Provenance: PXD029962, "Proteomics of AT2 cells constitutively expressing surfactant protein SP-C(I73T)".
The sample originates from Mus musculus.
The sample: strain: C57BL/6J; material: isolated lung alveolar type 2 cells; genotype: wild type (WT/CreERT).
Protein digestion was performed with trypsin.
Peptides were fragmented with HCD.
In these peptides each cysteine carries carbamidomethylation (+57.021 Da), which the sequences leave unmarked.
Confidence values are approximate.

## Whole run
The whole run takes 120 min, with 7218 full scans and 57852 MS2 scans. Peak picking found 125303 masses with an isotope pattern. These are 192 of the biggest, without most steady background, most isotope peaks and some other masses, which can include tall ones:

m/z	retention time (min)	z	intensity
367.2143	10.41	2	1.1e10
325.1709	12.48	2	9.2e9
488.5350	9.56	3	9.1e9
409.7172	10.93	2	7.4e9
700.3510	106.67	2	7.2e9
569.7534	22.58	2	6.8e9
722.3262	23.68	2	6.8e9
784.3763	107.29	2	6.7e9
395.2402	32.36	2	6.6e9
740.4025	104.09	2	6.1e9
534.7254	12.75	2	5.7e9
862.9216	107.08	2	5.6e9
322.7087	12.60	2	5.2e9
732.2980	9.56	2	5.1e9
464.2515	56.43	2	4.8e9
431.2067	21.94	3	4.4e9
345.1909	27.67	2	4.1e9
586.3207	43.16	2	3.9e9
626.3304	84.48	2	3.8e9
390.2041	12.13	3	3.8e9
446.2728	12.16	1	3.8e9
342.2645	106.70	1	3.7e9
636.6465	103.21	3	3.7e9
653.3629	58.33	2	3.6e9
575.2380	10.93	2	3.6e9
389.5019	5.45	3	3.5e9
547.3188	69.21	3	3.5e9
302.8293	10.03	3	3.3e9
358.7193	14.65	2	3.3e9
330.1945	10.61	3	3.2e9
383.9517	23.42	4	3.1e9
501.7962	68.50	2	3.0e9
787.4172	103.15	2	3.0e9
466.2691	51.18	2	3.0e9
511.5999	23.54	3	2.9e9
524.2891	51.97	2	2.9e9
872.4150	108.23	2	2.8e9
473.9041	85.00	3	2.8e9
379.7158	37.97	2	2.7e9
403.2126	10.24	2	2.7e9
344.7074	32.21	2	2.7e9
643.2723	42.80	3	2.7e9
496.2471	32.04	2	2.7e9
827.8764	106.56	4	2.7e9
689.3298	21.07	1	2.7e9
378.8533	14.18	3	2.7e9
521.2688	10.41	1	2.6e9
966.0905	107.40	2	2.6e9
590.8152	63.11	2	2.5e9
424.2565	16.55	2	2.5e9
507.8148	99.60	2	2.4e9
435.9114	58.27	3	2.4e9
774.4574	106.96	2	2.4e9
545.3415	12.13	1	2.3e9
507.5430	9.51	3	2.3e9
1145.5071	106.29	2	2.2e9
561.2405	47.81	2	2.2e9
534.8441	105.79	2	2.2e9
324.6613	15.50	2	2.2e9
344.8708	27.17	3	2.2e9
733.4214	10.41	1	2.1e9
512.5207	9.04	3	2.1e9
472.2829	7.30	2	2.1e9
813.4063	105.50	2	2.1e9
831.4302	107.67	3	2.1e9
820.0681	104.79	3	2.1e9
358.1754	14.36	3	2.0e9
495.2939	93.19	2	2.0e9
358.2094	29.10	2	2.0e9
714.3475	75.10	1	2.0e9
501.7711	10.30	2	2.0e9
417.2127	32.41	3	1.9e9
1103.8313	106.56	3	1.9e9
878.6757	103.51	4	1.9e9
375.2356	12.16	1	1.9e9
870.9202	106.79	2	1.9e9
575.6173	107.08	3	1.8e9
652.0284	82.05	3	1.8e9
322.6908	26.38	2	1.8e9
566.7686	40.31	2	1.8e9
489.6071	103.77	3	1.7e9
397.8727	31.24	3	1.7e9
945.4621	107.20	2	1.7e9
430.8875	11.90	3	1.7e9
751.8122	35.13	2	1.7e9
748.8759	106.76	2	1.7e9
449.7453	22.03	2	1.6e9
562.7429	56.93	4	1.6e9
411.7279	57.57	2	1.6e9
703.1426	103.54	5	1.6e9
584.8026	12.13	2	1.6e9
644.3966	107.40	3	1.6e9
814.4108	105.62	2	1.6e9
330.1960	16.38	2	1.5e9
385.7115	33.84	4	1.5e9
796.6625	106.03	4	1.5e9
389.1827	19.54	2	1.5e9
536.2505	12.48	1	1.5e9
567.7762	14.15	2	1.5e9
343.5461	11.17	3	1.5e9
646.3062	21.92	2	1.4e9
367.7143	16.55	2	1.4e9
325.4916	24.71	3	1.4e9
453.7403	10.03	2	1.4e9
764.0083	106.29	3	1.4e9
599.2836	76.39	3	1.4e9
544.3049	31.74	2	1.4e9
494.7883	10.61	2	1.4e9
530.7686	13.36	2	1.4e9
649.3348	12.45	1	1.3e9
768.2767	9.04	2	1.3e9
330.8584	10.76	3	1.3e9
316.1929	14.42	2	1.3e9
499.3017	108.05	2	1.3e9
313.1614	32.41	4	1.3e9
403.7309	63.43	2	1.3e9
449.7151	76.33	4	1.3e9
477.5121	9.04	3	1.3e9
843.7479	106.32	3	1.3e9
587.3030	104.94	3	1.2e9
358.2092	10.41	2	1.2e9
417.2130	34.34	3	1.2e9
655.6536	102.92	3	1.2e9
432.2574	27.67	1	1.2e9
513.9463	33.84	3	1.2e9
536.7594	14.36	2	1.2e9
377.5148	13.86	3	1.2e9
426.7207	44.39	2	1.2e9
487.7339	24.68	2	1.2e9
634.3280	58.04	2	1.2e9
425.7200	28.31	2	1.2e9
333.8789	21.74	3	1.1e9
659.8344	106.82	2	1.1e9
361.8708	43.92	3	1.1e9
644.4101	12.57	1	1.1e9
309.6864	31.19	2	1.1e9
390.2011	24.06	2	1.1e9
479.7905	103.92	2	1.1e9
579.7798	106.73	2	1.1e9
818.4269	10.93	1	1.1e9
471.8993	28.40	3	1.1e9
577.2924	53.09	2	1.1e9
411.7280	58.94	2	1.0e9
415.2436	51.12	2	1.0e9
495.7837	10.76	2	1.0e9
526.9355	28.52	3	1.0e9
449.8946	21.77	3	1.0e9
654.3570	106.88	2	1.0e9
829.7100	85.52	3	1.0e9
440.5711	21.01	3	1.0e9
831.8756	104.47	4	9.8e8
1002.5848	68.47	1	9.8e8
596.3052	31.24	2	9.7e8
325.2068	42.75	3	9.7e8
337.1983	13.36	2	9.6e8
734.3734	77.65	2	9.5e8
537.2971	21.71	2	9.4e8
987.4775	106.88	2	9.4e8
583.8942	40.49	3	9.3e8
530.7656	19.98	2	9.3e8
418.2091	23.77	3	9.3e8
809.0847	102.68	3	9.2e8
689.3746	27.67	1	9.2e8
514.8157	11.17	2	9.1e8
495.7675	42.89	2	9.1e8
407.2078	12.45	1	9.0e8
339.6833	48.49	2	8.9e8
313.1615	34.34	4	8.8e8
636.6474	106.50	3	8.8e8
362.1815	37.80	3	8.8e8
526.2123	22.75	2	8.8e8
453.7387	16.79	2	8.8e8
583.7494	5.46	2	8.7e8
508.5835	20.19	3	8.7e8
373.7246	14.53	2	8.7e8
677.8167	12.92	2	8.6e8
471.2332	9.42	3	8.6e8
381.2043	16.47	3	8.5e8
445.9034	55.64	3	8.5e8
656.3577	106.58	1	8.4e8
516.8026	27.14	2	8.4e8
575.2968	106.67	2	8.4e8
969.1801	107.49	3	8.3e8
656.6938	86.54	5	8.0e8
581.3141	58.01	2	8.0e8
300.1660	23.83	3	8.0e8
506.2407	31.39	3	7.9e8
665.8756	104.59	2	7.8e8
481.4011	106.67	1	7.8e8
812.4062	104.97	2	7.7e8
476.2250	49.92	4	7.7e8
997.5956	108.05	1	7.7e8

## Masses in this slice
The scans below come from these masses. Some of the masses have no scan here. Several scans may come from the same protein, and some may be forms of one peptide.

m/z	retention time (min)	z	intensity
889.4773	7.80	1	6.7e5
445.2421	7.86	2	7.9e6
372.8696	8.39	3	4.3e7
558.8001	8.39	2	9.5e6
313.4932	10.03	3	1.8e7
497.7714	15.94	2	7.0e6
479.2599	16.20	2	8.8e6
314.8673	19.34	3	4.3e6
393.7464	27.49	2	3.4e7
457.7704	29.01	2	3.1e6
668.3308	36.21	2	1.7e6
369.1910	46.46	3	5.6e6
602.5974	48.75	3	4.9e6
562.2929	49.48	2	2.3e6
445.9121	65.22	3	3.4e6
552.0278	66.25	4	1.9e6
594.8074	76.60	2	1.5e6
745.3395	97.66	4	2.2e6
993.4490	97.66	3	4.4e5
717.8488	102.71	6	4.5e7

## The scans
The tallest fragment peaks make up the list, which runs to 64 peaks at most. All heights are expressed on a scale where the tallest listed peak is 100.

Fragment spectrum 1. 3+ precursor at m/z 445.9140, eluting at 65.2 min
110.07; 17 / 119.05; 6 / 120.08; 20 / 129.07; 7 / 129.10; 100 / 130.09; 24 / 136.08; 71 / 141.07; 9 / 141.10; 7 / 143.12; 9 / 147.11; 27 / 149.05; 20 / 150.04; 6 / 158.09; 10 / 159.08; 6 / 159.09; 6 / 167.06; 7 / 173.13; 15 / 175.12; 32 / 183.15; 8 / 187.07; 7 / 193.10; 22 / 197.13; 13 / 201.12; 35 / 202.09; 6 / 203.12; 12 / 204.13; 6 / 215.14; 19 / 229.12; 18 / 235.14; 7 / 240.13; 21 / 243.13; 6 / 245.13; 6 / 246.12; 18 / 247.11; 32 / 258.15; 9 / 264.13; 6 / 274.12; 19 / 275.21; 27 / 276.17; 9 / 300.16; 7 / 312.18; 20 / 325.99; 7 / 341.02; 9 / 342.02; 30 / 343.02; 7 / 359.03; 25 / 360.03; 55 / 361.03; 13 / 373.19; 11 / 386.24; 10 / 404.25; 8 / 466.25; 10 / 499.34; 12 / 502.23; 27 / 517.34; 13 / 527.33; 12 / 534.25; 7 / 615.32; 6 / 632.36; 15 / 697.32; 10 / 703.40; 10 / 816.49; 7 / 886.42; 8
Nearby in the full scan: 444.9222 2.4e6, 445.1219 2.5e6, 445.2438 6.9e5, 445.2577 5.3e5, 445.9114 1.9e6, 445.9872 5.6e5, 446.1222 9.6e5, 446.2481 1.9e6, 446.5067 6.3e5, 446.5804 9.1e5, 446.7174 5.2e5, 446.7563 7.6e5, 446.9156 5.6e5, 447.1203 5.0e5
Peaks accounted for:
129.10 y1-H2O
130.09 y1-NH3
136.08 Y immonium
147.11 y1
264.13 a2
274.12 b2-H2O
275.21 y2
300.16 internal LAD
373.19 b3-H2O
386.24 y3-H2O
404.25 y3
502.23 b4-H2O
517.34 y4
615.32 b5-H2O
632.36 y5
703.40 y6
816.49 y7
Proposed peptides:
1. QYVELADLEKK (90%)
Protein: Ropporin-1-like protein (Ropn1l, Q9EQ00)

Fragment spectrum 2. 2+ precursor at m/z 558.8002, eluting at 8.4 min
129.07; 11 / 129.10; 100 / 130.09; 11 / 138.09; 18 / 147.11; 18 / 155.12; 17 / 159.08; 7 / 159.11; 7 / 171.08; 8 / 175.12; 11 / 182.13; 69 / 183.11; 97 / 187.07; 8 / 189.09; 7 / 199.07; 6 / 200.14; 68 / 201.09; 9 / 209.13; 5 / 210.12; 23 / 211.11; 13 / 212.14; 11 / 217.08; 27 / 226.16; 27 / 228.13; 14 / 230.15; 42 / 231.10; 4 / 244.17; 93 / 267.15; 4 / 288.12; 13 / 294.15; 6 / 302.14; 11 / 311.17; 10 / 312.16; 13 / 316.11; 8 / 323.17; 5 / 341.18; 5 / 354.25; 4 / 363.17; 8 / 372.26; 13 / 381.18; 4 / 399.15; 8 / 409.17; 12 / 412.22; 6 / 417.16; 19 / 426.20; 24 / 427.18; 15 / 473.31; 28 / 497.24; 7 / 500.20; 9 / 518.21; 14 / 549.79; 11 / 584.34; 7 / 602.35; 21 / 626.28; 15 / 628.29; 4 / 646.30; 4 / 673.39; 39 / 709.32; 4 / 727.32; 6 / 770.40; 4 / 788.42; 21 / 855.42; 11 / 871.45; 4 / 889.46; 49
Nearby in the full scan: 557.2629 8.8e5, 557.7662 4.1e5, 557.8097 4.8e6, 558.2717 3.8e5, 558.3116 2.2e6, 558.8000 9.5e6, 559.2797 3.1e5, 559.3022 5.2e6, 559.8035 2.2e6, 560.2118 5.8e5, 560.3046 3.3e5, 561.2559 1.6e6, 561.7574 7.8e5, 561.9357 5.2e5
Peaks accounted for:
129.10 y1-H2O
130.09 y1-NH3
147.11 y1
159.08 internal DA-CO
187.07 internal DA
189.09 internal TD-CO
199.07 internal TD-H2O
200.14 a2
201.09 internal AE
210.12 b2-H2O
211.11 b2-NH3
212.14 internal TK-H2O
217.08 internal TD
226.16 y2-H2O
228.13 b2
230.15 internal TK
231.10 internal ET
244.17 y2
288.12 internal TDA
302.14 internal AET
311.17 b3-H2O
312.16 b3-NH3
316.11 internal DAE
354.25 y3-H2O
372.26 y3
417.16 internal TDAE
426.20 b4-H2O
427.18 b4-NH3
473.31 y4
497.24 b5-H2O
549.79 prec-H2O++
584.34 y5-H2O
602.35 y5
626.28 b6-H2O
673.39 y6
727.32 b7-H2O
770.40 y7-H2O
788.42 y7
855.42 b8-H2O
871.45 y8-H2O
889.46 y8
Proposed peptides:
1. QVTDAETKPK (99%)
Protein: Mitotic checkpoint protein BUB3 (Bub3, Q9WVA3)

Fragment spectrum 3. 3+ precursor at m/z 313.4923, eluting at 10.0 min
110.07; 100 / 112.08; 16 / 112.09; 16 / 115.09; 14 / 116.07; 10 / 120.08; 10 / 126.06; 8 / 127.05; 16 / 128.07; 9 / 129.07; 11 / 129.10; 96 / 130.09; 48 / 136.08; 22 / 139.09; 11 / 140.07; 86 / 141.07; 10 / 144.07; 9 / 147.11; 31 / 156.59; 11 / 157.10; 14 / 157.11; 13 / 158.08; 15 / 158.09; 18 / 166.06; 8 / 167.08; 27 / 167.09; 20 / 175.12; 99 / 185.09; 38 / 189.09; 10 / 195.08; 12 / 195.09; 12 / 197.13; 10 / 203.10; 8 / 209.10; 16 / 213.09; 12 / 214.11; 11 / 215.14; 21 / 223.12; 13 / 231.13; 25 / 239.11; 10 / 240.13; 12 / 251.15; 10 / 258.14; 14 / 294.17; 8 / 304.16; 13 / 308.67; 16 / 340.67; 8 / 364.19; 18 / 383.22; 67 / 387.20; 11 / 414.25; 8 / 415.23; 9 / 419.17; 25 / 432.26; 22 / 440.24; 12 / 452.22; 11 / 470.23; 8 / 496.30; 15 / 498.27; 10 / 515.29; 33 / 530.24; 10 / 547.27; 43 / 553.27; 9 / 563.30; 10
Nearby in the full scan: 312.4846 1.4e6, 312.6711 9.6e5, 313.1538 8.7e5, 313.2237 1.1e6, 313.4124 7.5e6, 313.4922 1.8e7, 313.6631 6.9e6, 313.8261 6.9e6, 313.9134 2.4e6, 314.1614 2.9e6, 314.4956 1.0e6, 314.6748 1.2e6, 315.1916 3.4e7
Peaks accounted for: none made
Proposed peptides: no peptide assigned

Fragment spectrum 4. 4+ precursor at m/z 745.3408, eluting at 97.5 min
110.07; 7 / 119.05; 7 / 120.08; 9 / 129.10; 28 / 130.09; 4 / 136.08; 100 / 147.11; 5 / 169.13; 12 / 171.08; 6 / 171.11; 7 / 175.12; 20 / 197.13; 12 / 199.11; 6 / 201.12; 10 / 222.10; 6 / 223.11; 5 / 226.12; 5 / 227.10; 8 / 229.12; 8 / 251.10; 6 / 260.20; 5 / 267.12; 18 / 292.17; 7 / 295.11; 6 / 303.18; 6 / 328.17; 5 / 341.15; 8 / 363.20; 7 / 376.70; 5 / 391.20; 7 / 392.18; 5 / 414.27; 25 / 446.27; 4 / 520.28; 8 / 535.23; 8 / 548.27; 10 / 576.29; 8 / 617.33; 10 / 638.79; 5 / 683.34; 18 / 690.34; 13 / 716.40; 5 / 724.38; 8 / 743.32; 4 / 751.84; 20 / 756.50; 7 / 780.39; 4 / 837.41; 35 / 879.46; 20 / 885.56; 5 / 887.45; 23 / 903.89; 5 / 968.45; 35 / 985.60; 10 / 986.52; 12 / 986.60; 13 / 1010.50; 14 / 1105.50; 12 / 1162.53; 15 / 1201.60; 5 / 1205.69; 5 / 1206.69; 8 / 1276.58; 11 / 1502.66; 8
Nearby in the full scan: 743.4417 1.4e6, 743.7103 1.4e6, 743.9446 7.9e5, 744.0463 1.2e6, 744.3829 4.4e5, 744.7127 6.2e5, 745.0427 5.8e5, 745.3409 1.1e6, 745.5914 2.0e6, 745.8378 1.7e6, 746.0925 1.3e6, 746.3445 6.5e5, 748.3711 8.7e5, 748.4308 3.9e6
Peaks accounted for:
110.07 H immonium
120.08 F immonium
136.08 Y immonium
169.13 internal PV-CO
175.12 y1
197.13 internal PV
199.11 internal PE-CO
201.12 internal VE-CO
223.11 internal YS-CO
227.10 internal PE
229.12 internal VE
251.10 internal YS
267.12 internal MY-CO
292.17 b2
295.11 internal MY
303.18 y2
328.17 internal PVM
341.15 internal PEN
392.18 internal VEY
520.28 b4
535.23 internal PENGH
576.29 y4
638.79 y10++
683.34 b5
690.34 y5
743.32 y12-NH3++
751.84 y12++
780.39 b6
837.41 y6
879.46 b7
968.45 y7
1010.50 b8
1105.50 y8
1162.53 y9
1276.58 y10
1502.66 y12
Proposed peptides:
1. YKVEYPVMYSTDPENGHMFNCIQR (99%)
Protein: Glutathione S-transferase 3, mitochondrial (Mgst3, Q9CPU4)

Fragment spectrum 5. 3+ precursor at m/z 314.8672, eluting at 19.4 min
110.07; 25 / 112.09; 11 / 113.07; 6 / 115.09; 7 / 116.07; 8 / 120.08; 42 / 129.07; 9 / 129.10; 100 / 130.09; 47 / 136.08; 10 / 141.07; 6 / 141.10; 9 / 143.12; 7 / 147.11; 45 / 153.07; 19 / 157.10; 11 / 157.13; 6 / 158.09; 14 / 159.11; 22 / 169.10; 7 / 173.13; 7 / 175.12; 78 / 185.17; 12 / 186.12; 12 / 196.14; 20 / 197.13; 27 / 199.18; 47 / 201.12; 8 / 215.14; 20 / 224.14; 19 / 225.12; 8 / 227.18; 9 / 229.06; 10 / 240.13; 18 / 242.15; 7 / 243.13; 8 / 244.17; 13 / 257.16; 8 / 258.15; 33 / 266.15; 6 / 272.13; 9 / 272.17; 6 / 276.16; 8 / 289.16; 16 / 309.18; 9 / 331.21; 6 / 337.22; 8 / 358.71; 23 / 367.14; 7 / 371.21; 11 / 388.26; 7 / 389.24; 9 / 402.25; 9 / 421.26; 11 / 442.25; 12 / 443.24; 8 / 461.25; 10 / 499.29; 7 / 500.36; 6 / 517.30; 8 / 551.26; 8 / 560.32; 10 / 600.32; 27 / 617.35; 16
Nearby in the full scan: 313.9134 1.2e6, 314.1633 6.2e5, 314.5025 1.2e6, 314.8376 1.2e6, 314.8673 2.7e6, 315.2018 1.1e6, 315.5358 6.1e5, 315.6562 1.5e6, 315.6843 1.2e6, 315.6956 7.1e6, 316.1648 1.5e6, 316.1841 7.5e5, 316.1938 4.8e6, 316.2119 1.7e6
Peaks accounted for:
112.09 R-NH3 immonium
158.09 y1-NH3
175.12 y1
199.18 a2
227.18 b2
240.13 internal VGT-H2O
258.15 internal VGT
309.18 y6++
358.71 y7++
371.21 y3-NH3
442.25 y4-NH3
600.32 y6-NH3
617.35 y6
Proposed peptides:
1. LIVGTAGRR (98%)
Protein: Mitotic checkpoint protein BUB3 (Bub3, Q9WVA3)

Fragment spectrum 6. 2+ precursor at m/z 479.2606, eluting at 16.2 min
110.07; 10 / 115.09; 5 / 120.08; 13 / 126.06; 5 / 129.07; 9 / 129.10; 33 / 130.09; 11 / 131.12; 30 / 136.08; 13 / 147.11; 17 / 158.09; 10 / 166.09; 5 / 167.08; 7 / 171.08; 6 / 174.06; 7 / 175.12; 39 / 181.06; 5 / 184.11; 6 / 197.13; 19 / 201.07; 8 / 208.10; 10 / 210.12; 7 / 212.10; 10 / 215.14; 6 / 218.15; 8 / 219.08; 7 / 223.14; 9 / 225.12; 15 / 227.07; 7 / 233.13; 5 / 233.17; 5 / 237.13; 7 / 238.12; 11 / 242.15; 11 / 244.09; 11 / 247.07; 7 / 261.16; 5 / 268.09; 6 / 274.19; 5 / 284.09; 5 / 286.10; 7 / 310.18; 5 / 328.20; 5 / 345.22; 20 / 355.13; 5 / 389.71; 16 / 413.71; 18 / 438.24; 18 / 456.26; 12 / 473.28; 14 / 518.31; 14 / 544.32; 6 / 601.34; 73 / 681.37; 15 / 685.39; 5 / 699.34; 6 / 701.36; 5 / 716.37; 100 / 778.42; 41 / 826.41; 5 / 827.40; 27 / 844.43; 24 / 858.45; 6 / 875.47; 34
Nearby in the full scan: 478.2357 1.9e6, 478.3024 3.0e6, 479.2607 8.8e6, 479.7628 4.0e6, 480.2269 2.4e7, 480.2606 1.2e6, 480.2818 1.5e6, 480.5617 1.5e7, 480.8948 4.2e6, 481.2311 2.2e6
Peaks accounted for:
158.09 y1-NH3
175.12 y1
244.09 b3
544.32 y5
601.34 y6
Proposed peptides:
1. GEGLGGQALR (85%)
2. other (15%)
Protein: Pericentrin (Pcnt, P48725)
Probable second peptide in the scan: MDSTEPPYSQKR, charge 3, m/z 480.23; its peaks: b2 247.07, y4 518.31, y5 681.37, y6 778.42, y7 875.47

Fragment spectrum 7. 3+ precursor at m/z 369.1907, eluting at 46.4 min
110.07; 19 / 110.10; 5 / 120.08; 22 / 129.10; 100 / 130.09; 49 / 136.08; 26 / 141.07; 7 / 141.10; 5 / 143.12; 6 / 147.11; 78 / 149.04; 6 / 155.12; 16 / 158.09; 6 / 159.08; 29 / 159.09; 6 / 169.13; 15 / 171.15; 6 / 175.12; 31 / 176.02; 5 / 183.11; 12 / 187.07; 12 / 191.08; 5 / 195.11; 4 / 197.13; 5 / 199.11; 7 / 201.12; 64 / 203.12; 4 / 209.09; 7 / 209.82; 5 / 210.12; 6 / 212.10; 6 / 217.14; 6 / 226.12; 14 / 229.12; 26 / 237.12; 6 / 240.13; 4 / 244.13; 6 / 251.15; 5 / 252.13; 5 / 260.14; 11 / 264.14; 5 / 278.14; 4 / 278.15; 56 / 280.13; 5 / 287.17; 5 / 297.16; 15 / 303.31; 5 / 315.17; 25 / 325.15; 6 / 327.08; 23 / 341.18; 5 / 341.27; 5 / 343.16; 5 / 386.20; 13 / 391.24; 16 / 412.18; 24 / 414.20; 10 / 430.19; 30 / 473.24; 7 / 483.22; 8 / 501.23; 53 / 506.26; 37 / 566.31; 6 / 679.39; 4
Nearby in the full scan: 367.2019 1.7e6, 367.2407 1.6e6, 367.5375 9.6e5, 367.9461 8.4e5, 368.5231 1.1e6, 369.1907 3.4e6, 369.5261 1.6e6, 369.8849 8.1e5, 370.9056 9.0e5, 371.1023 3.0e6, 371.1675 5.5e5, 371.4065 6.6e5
Peaks accounted for:
129.10 y1-H2O
130.09 y1-NH3
147.11 y1
159.08 a2
187.07 b2
201.12 internal DL-CO
229.12 internal DL
244.13 internal KD
260.14 y2-H2O
278.15 y2
287.17 a3
297.16 b3-H2O
315.17 b3
386.20 internal AKDA
391.24 y3
412.18 b4-H2O
430.19 b4
473.24 a5
483.22 b5-H2O
501.23 b5
506.26 y4
Proposed peptides:
1. DAKDAVDLMK (99%)
Protein: Serine hydrolase BPHL (Bphl, Q8R164)

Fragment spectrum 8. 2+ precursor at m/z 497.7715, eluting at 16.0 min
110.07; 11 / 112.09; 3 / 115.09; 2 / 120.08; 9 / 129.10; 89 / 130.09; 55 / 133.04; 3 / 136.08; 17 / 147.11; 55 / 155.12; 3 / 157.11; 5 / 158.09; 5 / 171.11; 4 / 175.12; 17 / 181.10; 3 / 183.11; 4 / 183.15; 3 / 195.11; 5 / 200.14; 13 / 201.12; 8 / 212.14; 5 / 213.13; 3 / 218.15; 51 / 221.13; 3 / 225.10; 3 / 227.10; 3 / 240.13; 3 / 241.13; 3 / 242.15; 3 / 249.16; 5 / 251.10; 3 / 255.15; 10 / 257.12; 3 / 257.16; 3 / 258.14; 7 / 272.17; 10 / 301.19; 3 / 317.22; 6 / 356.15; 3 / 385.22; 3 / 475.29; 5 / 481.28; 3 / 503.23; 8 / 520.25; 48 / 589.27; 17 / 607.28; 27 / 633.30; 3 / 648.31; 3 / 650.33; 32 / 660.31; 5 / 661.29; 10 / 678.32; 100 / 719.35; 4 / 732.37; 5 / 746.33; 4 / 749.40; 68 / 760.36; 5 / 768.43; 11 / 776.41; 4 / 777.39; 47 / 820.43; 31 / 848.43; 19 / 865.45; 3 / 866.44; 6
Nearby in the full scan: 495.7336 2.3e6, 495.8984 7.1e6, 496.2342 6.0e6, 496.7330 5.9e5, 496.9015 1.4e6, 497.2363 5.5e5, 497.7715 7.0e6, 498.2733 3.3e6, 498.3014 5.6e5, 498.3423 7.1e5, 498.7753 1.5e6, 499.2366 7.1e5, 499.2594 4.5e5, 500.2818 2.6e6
Peaks accounted for:
112.09 R-NH3 immonium
120.08 F immonium
129.10 y1-H2O
130.09 y1-NH3
147.11 y1
171.11 internal AV
200.14 y2-H2O
201.12 y2-NH3
218.15 y2
240.13 internal SAV-H2O
241.13 b2-NH3
242.15 internal AVA
258.14 internal SAV
317.22 y3
475.29 y5
503.23 b4-NH3
520.25 b4
589.27 b5-H2O
607.28 b5
650.33 a6
660.31 b6-H2O
661.29 b6-NH3
678.32 b6
749.40 a7
760.36 b7-NH3
777.39 b7
820.43 a8
848.43 b8
Proposed peptides:
1. RTFDSAVAK (99%)
Protein: MICOS complex subunit Mic60 (Immt, Q8CAQ8)

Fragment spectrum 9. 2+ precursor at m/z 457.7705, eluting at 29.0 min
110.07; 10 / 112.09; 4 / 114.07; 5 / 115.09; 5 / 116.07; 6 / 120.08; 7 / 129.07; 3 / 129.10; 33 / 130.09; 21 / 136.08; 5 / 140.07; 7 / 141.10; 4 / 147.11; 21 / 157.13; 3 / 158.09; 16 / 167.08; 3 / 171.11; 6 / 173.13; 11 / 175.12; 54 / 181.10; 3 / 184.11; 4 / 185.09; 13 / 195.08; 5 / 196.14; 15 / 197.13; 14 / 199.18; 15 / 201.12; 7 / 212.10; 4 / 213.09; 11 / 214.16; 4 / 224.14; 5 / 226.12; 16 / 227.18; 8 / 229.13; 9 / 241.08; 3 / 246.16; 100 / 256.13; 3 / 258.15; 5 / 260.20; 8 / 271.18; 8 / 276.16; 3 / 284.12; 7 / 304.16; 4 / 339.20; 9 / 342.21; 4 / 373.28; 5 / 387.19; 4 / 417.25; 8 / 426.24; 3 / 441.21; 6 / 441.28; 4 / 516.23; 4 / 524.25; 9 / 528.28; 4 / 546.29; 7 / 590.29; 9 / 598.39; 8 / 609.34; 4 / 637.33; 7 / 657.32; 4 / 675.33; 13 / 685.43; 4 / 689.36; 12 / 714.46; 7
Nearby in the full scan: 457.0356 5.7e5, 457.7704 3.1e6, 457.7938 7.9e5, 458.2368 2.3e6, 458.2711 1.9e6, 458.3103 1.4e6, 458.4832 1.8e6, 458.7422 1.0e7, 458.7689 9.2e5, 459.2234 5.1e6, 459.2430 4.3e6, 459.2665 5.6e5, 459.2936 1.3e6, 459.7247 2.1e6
Peaks accounted for:
129.10 y1-H2O
130.09 y1-NH3
147.11 y1
212.10 b2-H2O
213.09 b2-NH3
260.20 y2
373.28 y3
524.25 b5-H2O
598.39 y5
637.33 b6-H2O
685.43 y6
Proposed peptides:
1. QTSPQLIK (99%)
Protein: Probable E3 ubiquitin-protein ligase HERC4 (Herc4, Q6PAV2)

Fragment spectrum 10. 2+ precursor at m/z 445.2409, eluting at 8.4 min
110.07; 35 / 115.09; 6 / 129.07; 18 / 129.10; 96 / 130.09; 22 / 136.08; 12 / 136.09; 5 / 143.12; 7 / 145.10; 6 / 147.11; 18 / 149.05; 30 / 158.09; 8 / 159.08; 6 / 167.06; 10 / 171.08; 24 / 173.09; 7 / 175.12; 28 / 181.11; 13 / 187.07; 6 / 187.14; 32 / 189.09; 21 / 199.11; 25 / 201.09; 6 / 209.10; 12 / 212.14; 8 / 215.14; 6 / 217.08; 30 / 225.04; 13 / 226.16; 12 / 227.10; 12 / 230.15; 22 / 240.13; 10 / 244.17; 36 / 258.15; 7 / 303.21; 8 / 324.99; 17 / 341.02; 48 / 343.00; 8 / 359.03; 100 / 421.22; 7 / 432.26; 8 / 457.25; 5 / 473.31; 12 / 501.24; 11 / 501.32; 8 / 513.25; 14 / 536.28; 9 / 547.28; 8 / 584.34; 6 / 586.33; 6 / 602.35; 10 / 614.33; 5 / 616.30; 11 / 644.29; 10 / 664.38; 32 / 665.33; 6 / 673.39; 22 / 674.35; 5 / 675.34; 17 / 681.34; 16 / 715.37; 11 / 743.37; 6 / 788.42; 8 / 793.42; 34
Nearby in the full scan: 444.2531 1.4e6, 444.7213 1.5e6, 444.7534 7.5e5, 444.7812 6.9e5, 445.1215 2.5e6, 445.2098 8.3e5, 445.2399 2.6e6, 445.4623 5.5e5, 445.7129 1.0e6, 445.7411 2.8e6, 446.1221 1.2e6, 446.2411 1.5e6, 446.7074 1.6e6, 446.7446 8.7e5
Against scan 2, this peptide measures about 227.12 Da lighter. Recurring here: that scan's y1, y2, y4, y5, y6 and y7.
Peaks accounted for:
129.10 y1-H2O
130.09 y1-NH3
147.11 y1
189.09 a2
217.08 b2
226.16 y2-H2O
244.17 y2
473.31 y4
584.34 y5-H2O
602.35 y5
673.39 y6
788.42 y7
Proposed peptides:
1. TDAETKPK (90%)
Protein: Mitotic checkpoint protein BUB3 (Bub3, Q9WVA3)

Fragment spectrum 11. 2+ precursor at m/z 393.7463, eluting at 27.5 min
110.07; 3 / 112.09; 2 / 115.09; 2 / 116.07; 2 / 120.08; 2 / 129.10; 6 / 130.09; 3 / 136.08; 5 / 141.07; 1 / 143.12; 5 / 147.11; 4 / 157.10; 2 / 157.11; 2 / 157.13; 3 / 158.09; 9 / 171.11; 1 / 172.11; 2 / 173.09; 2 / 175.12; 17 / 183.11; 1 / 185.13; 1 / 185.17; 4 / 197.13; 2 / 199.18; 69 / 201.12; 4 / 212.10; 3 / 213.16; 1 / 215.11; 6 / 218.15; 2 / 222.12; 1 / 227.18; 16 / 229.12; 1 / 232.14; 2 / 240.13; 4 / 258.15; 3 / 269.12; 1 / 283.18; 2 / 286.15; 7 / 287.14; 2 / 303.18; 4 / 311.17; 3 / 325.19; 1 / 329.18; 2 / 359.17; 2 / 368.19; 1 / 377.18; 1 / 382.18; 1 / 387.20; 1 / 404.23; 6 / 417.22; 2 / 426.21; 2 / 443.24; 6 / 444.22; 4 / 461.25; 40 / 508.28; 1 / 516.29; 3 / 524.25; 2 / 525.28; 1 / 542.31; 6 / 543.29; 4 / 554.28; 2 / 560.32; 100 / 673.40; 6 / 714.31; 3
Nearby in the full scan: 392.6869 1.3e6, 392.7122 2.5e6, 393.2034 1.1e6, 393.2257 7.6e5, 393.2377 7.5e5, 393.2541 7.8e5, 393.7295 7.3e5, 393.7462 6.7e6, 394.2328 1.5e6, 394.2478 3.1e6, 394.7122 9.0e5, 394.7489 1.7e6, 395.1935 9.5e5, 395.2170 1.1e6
Compared with scan 5, the neutral mass is about 156.10 Da lighter. Shared peaks include scan 5's b2 and y1. Moved by the same mass: that scan's y6 to 461.25 (y5 here).
Peaks accounted for:
112.09 R-NH3 immonium
129.10 internal VG-CO
157.10 internal VG
157.11 y1-H2O
158.09 y1-NH3
173.09 internal TA
175.12 y1
185.17 internal IV-CO
199.18 a2
213.16 internal IV
215.11 y2-NH3
222.12 y5-H2O++
227.18 b2
232.14 y2
240.13 internal VGT-H2O
258.15 internal VGT
286.15 y3-NH3
287.14 internal GTAG
303.18 y3
329.18 internal VGTA
387.20 y4-NH3
404.23 y4
443.24 y5-H2O
444.22 y5-NH3
461.25 y5
542.31 y6-H2O
543.29 y6-NH3
560.32 y6
673.40 y7
Proposed peptides:
1. LIVGTAGR (99%)
Protein: Mitotic checkpoint protein BUB3 (Bub3, Q9WVA3)

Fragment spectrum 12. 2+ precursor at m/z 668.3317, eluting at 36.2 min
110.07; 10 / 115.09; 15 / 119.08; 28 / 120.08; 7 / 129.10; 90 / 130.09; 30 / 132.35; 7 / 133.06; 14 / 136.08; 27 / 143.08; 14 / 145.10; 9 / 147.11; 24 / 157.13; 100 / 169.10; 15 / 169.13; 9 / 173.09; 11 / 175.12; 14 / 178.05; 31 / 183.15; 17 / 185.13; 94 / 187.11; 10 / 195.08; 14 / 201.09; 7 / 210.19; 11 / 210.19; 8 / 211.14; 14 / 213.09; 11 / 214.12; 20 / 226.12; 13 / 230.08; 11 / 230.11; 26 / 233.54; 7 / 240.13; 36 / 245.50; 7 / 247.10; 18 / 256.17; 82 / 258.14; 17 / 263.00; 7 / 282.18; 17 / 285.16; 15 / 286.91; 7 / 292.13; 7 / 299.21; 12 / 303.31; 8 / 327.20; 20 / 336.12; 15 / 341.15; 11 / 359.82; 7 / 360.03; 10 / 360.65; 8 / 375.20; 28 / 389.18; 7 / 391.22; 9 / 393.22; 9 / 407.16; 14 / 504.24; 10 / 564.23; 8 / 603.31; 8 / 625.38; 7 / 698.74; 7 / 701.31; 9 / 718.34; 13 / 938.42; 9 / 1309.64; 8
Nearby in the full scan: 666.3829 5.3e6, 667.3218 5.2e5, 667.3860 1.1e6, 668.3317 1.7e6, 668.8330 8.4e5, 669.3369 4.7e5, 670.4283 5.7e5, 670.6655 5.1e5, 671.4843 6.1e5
Peaks accounted for:
133.06 y1
136.08 Y immonium
157.13 a2
185.13 b2
214.12 internal AAA
230.08 y2-NH3
247.10 y2
256.17 b3
292.13 internal AGY
299.21 a4
327.20 b4
336.12 internal GYD
375.20 y3
407.16 internal AGYD
504.24 y4
603.31 y5
701.31 y6-NH3
718.34 y6
938.42 y8
Proposed peptides:
1. ALAAAGYDVEKNN (99%)
Protein: Histone H1.4 (H1-4, P43274) (or a close relative)

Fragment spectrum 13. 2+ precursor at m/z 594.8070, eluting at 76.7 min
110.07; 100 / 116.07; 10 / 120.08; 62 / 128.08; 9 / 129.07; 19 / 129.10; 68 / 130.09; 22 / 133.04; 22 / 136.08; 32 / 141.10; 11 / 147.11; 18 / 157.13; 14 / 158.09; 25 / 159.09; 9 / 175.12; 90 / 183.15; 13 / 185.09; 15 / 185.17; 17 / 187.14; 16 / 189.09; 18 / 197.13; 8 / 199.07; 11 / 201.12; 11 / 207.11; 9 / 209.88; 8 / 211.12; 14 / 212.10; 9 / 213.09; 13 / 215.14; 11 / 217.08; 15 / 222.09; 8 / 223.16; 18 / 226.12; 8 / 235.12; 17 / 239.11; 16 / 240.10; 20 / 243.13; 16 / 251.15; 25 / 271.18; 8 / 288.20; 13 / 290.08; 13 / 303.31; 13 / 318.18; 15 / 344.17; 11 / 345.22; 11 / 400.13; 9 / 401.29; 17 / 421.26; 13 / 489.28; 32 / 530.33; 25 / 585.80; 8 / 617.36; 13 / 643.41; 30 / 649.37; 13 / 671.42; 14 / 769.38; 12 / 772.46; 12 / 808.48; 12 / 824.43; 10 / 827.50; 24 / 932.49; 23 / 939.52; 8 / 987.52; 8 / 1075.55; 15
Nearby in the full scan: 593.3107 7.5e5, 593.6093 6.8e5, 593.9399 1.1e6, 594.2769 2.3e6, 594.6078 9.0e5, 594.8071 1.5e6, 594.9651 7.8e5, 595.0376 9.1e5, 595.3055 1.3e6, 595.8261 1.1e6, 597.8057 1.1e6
Peaks accounted for:
133.04 C(cam) immonium
158.09 y1-NH3
175.12 y1
239.11 b2-H2O
240.10 b2-NH3
271.18 y2-NH3
288.20 y2
400.13 b3-NH3
401.29 y3
530.33 y4
585.80 prec-H2O++
643.41 y5
772.46 y6
932.49 y7
Proposed peptides:
1. QQCELELLR (99%)
Protein: Pericentrin (Pcnt, P48725)

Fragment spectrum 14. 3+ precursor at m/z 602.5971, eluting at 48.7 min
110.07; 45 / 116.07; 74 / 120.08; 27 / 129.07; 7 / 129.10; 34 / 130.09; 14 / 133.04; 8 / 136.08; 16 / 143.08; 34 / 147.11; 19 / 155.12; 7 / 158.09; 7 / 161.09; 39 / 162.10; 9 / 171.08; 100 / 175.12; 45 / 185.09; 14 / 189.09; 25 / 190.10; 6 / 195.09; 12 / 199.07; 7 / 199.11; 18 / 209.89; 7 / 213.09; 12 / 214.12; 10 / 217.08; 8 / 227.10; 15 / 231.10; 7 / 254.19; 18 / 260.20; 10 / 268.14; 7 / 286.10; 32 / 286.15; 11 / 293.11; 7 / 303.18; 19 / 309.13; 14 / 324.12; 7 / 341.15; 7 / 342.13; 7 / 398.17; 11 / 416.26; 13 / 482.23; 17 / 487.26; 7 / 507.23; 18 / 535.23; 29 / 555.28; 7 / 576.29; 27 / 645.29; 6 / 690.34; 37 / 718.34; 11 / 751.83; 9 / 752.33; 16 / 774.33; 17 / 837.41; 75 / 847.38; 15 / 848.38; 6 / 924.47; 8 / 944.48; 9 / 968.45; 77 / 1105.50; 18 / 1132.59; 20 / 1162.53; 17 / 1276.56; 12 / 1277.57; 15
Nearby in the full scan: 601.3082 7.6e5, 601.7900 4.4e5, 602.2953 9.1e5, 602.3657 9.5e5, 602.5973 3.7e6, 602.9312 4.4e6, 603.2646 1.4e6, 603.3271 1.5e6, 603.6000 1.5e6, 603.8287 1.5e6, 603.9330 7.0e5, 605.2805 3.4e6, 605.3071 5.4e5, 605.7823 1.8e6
Relative to scan 4, the neutral mass is about 1172.56 Da lighter. Recurring here: scan 4's y4, y5, y6, y7, y8, y9, y10 and y12++.
Peaks accounted for:
110.07 H immonium
120.08 F immonium
133.04 C(cam) immonium
158.09 y1-NH3
161.09 a2
171.08 b2-H2O
175.12 y1
185.09 internal DP-CO
189.09 b2
195.09 internal GH
199.07 internal TD-H2O
199.11 internal PE-CO
213.09 internal DP
217.08 internal TD
227.10 internal PE
286.10 b3-H2O
286.15 y2-NH3
303.18 y2
309.13 internal NGH
324.12 internal DPE-H2O
341.15 internal PEN
342.13 internal DPE
398.17 internal PENG
416.26 y3
535.23 internal PENGH
576.29 y4
690.34 y5
751.83 y12++
837.41 y6
968.45 y7
1105.50 y8
1162.53 y9
1276.56 y10
1277.57 y10 M+1
Proposed peptides:
1. STDPENGHMFNCIQR (99%)
Protein: Glutathione S-transferase 3, mitochondrial (Mgst3, Q9CPU4)

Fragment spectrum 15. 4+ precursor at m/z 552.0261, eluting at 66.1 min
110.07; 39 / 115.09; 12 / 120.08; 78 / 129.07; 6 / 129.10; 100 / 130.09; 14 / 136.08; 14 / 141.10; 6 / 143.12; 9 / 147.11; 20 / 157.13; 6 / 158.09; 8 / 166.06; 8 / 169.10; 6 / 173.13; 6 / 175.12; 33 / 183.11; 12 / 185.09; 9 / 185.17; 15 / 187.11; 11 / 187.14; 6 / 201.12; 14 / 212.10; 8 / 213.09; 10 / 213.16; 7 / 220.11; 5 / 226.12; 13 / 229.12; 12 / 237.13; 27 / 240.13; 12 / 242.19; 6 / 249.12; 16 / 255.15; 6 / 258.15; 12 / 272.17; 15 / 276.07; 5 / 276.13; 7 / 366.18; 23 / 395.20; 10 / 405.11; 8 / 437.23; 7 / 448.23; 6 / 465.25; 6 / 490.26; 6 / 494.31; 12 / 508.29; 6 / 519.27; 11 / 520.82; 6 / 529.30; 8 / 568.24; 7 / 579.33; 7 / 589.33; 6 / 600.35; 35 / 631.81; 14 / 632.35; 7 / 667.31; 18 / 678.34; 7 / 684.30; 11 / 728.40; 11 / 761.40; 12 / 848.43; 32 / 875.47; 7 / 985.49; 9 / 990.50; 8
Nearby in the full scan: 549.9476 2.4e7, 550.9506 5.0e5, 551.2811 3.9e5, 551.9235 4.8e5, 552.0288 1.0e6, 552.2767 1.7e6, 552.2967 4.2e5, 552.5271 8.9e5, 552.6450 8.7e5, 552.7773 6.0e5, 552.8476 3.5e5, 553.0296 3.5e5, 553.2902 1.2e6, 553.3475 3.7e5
Peaks accounted for:
110.07 H immonium
158.09 y1-NH3
175.12 y1
237.13 b2
240.13 internal GSL-H2O
258.15 internal GSL
366.18 b3
395.20 internal GSLH
448.23 y3
465.25 b4
519.27 y4
632.35 y5
667.31 b6
761.40 y6
848.43 y7
985.49 y8
Proposed peptides:
1. VHEVSDPQAGSLHSELACLR (99%)
Protein: Pericentrin (Pcnt, P48725)

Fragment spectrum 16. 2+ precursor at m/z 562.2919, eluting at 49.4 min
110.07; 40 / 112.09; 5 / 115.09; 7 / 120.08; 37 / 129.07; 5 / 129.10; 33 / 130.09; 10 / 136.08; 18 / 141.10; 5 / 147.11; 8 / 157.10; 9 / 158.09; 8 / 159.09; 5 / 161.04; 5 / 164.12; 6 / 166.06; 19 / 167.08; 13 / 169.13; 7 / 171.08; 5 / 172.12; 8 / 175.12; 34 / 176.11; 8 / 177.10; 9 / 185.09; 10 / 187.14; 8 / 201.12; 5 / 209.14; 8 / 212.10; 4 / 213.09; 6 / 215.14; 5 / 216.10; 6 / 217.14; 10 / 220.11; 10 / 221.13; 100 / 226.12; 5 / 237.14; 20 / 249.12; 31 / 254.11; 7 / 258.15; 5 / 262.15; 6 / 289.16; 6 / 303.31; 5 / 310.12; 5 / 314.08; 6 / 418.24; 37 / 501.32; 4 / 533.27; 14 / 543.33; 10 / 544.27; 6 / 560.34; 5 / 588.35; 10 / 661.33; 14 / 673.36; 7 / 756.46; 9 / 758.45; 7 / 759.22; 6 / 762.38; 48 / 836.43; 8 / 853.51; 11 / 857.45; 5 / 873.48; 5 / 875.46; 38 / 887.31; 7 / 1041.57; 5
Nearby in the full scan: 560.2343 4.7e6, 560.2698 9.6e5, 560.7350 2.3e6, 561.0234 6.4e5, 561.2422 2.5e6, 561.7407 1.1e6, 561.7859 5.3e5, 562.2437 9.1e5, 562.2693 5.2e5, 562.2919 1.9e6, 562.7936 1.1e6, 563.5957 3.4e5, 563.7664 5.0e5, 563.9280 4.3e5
Peaks accounted for:
112.09 R-NH3 immonium
120.08 F immonium
129.10 internal GV-CO
157.10 internal GV
158.09 y1-NH3
175.12 y1
187.14 internal LT-CO
215.14 internal LT
221.13 a2
249.12 b2
262.15 y2
418.24 y4
533.27 y5
661.33 y6
762.38 y7
857.45 y8-H2O
875.46 y8
Proposed peptides:
1. TFLTQDGVSR (99%)
Protein: Beta-1,4-mannosyl-glycoprotein 4-beta-N-acetylglucosaminyltransferase (Mgat3, Q10470)

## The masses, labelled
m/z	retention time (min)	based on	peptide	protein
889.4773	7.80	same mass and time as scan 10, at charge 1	TDAETKPK	Bub3
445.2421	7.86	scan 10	TDAETKPK	Bub3
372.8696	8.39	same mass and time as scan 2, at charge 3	QVTDAETKPK	Bub3
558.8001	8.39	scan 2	QVTDAETKPK	Bub3
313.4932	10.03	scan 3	unknown	-
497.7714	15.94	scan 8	RTFDSAVAK	Immt
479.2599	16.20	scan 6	GEGLGGQALR	Pcnt
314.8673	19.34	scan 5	LIVGTAGRR	Bub3
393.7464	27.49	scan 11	LIVGTAGR	Bub3
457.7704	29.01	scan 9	QTSPQLIK	Herc4
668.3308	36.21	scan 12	ALAAAGYDVEKNN	H1-4 (or a close relative)
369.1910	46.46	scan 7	DAKDAVDLMK	Bphl
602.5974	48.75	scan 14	STDPENGHMFNCIQR	Mgst3
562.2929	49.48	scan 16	TFLTQDGVSR	Mgat3
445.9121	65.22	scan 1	QYVELADLEKK	Ropn1l
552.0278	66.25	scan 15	VHEVSDPQAGSLHSELACLR	Pcnt
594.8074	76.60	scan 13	QQCELELLR	Pcnt
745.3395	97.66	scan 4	YKVEYPVMYSTDPENGHMFNCIQR	Mgst3
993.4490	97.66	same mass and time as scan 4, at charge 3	YKVEYPVMYSTDPENGHMFNCIQR	Mgst3
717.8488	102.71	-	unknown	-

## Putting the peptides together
- Scans 2, 5, 10 and 11: 4 peptides of Mitotic checkpoint protein BUB3 (Bub3, Q9WVA3). These scans cover residues 150-158 and 315-324 of its 326 residues.
- Scans 4 and 14: 2 peptides of Glutathione S-transferase 3, mitochondrial (Mgst3, Q9CPU4). These scans cover residues 36-59 of its 153 residues.
- Scans 6, 13 and 15: 3 peptides of Pericentrin (Pcnt, P48725). These scans cover residues 172-180 and 1485-1514 of its 2898 residues.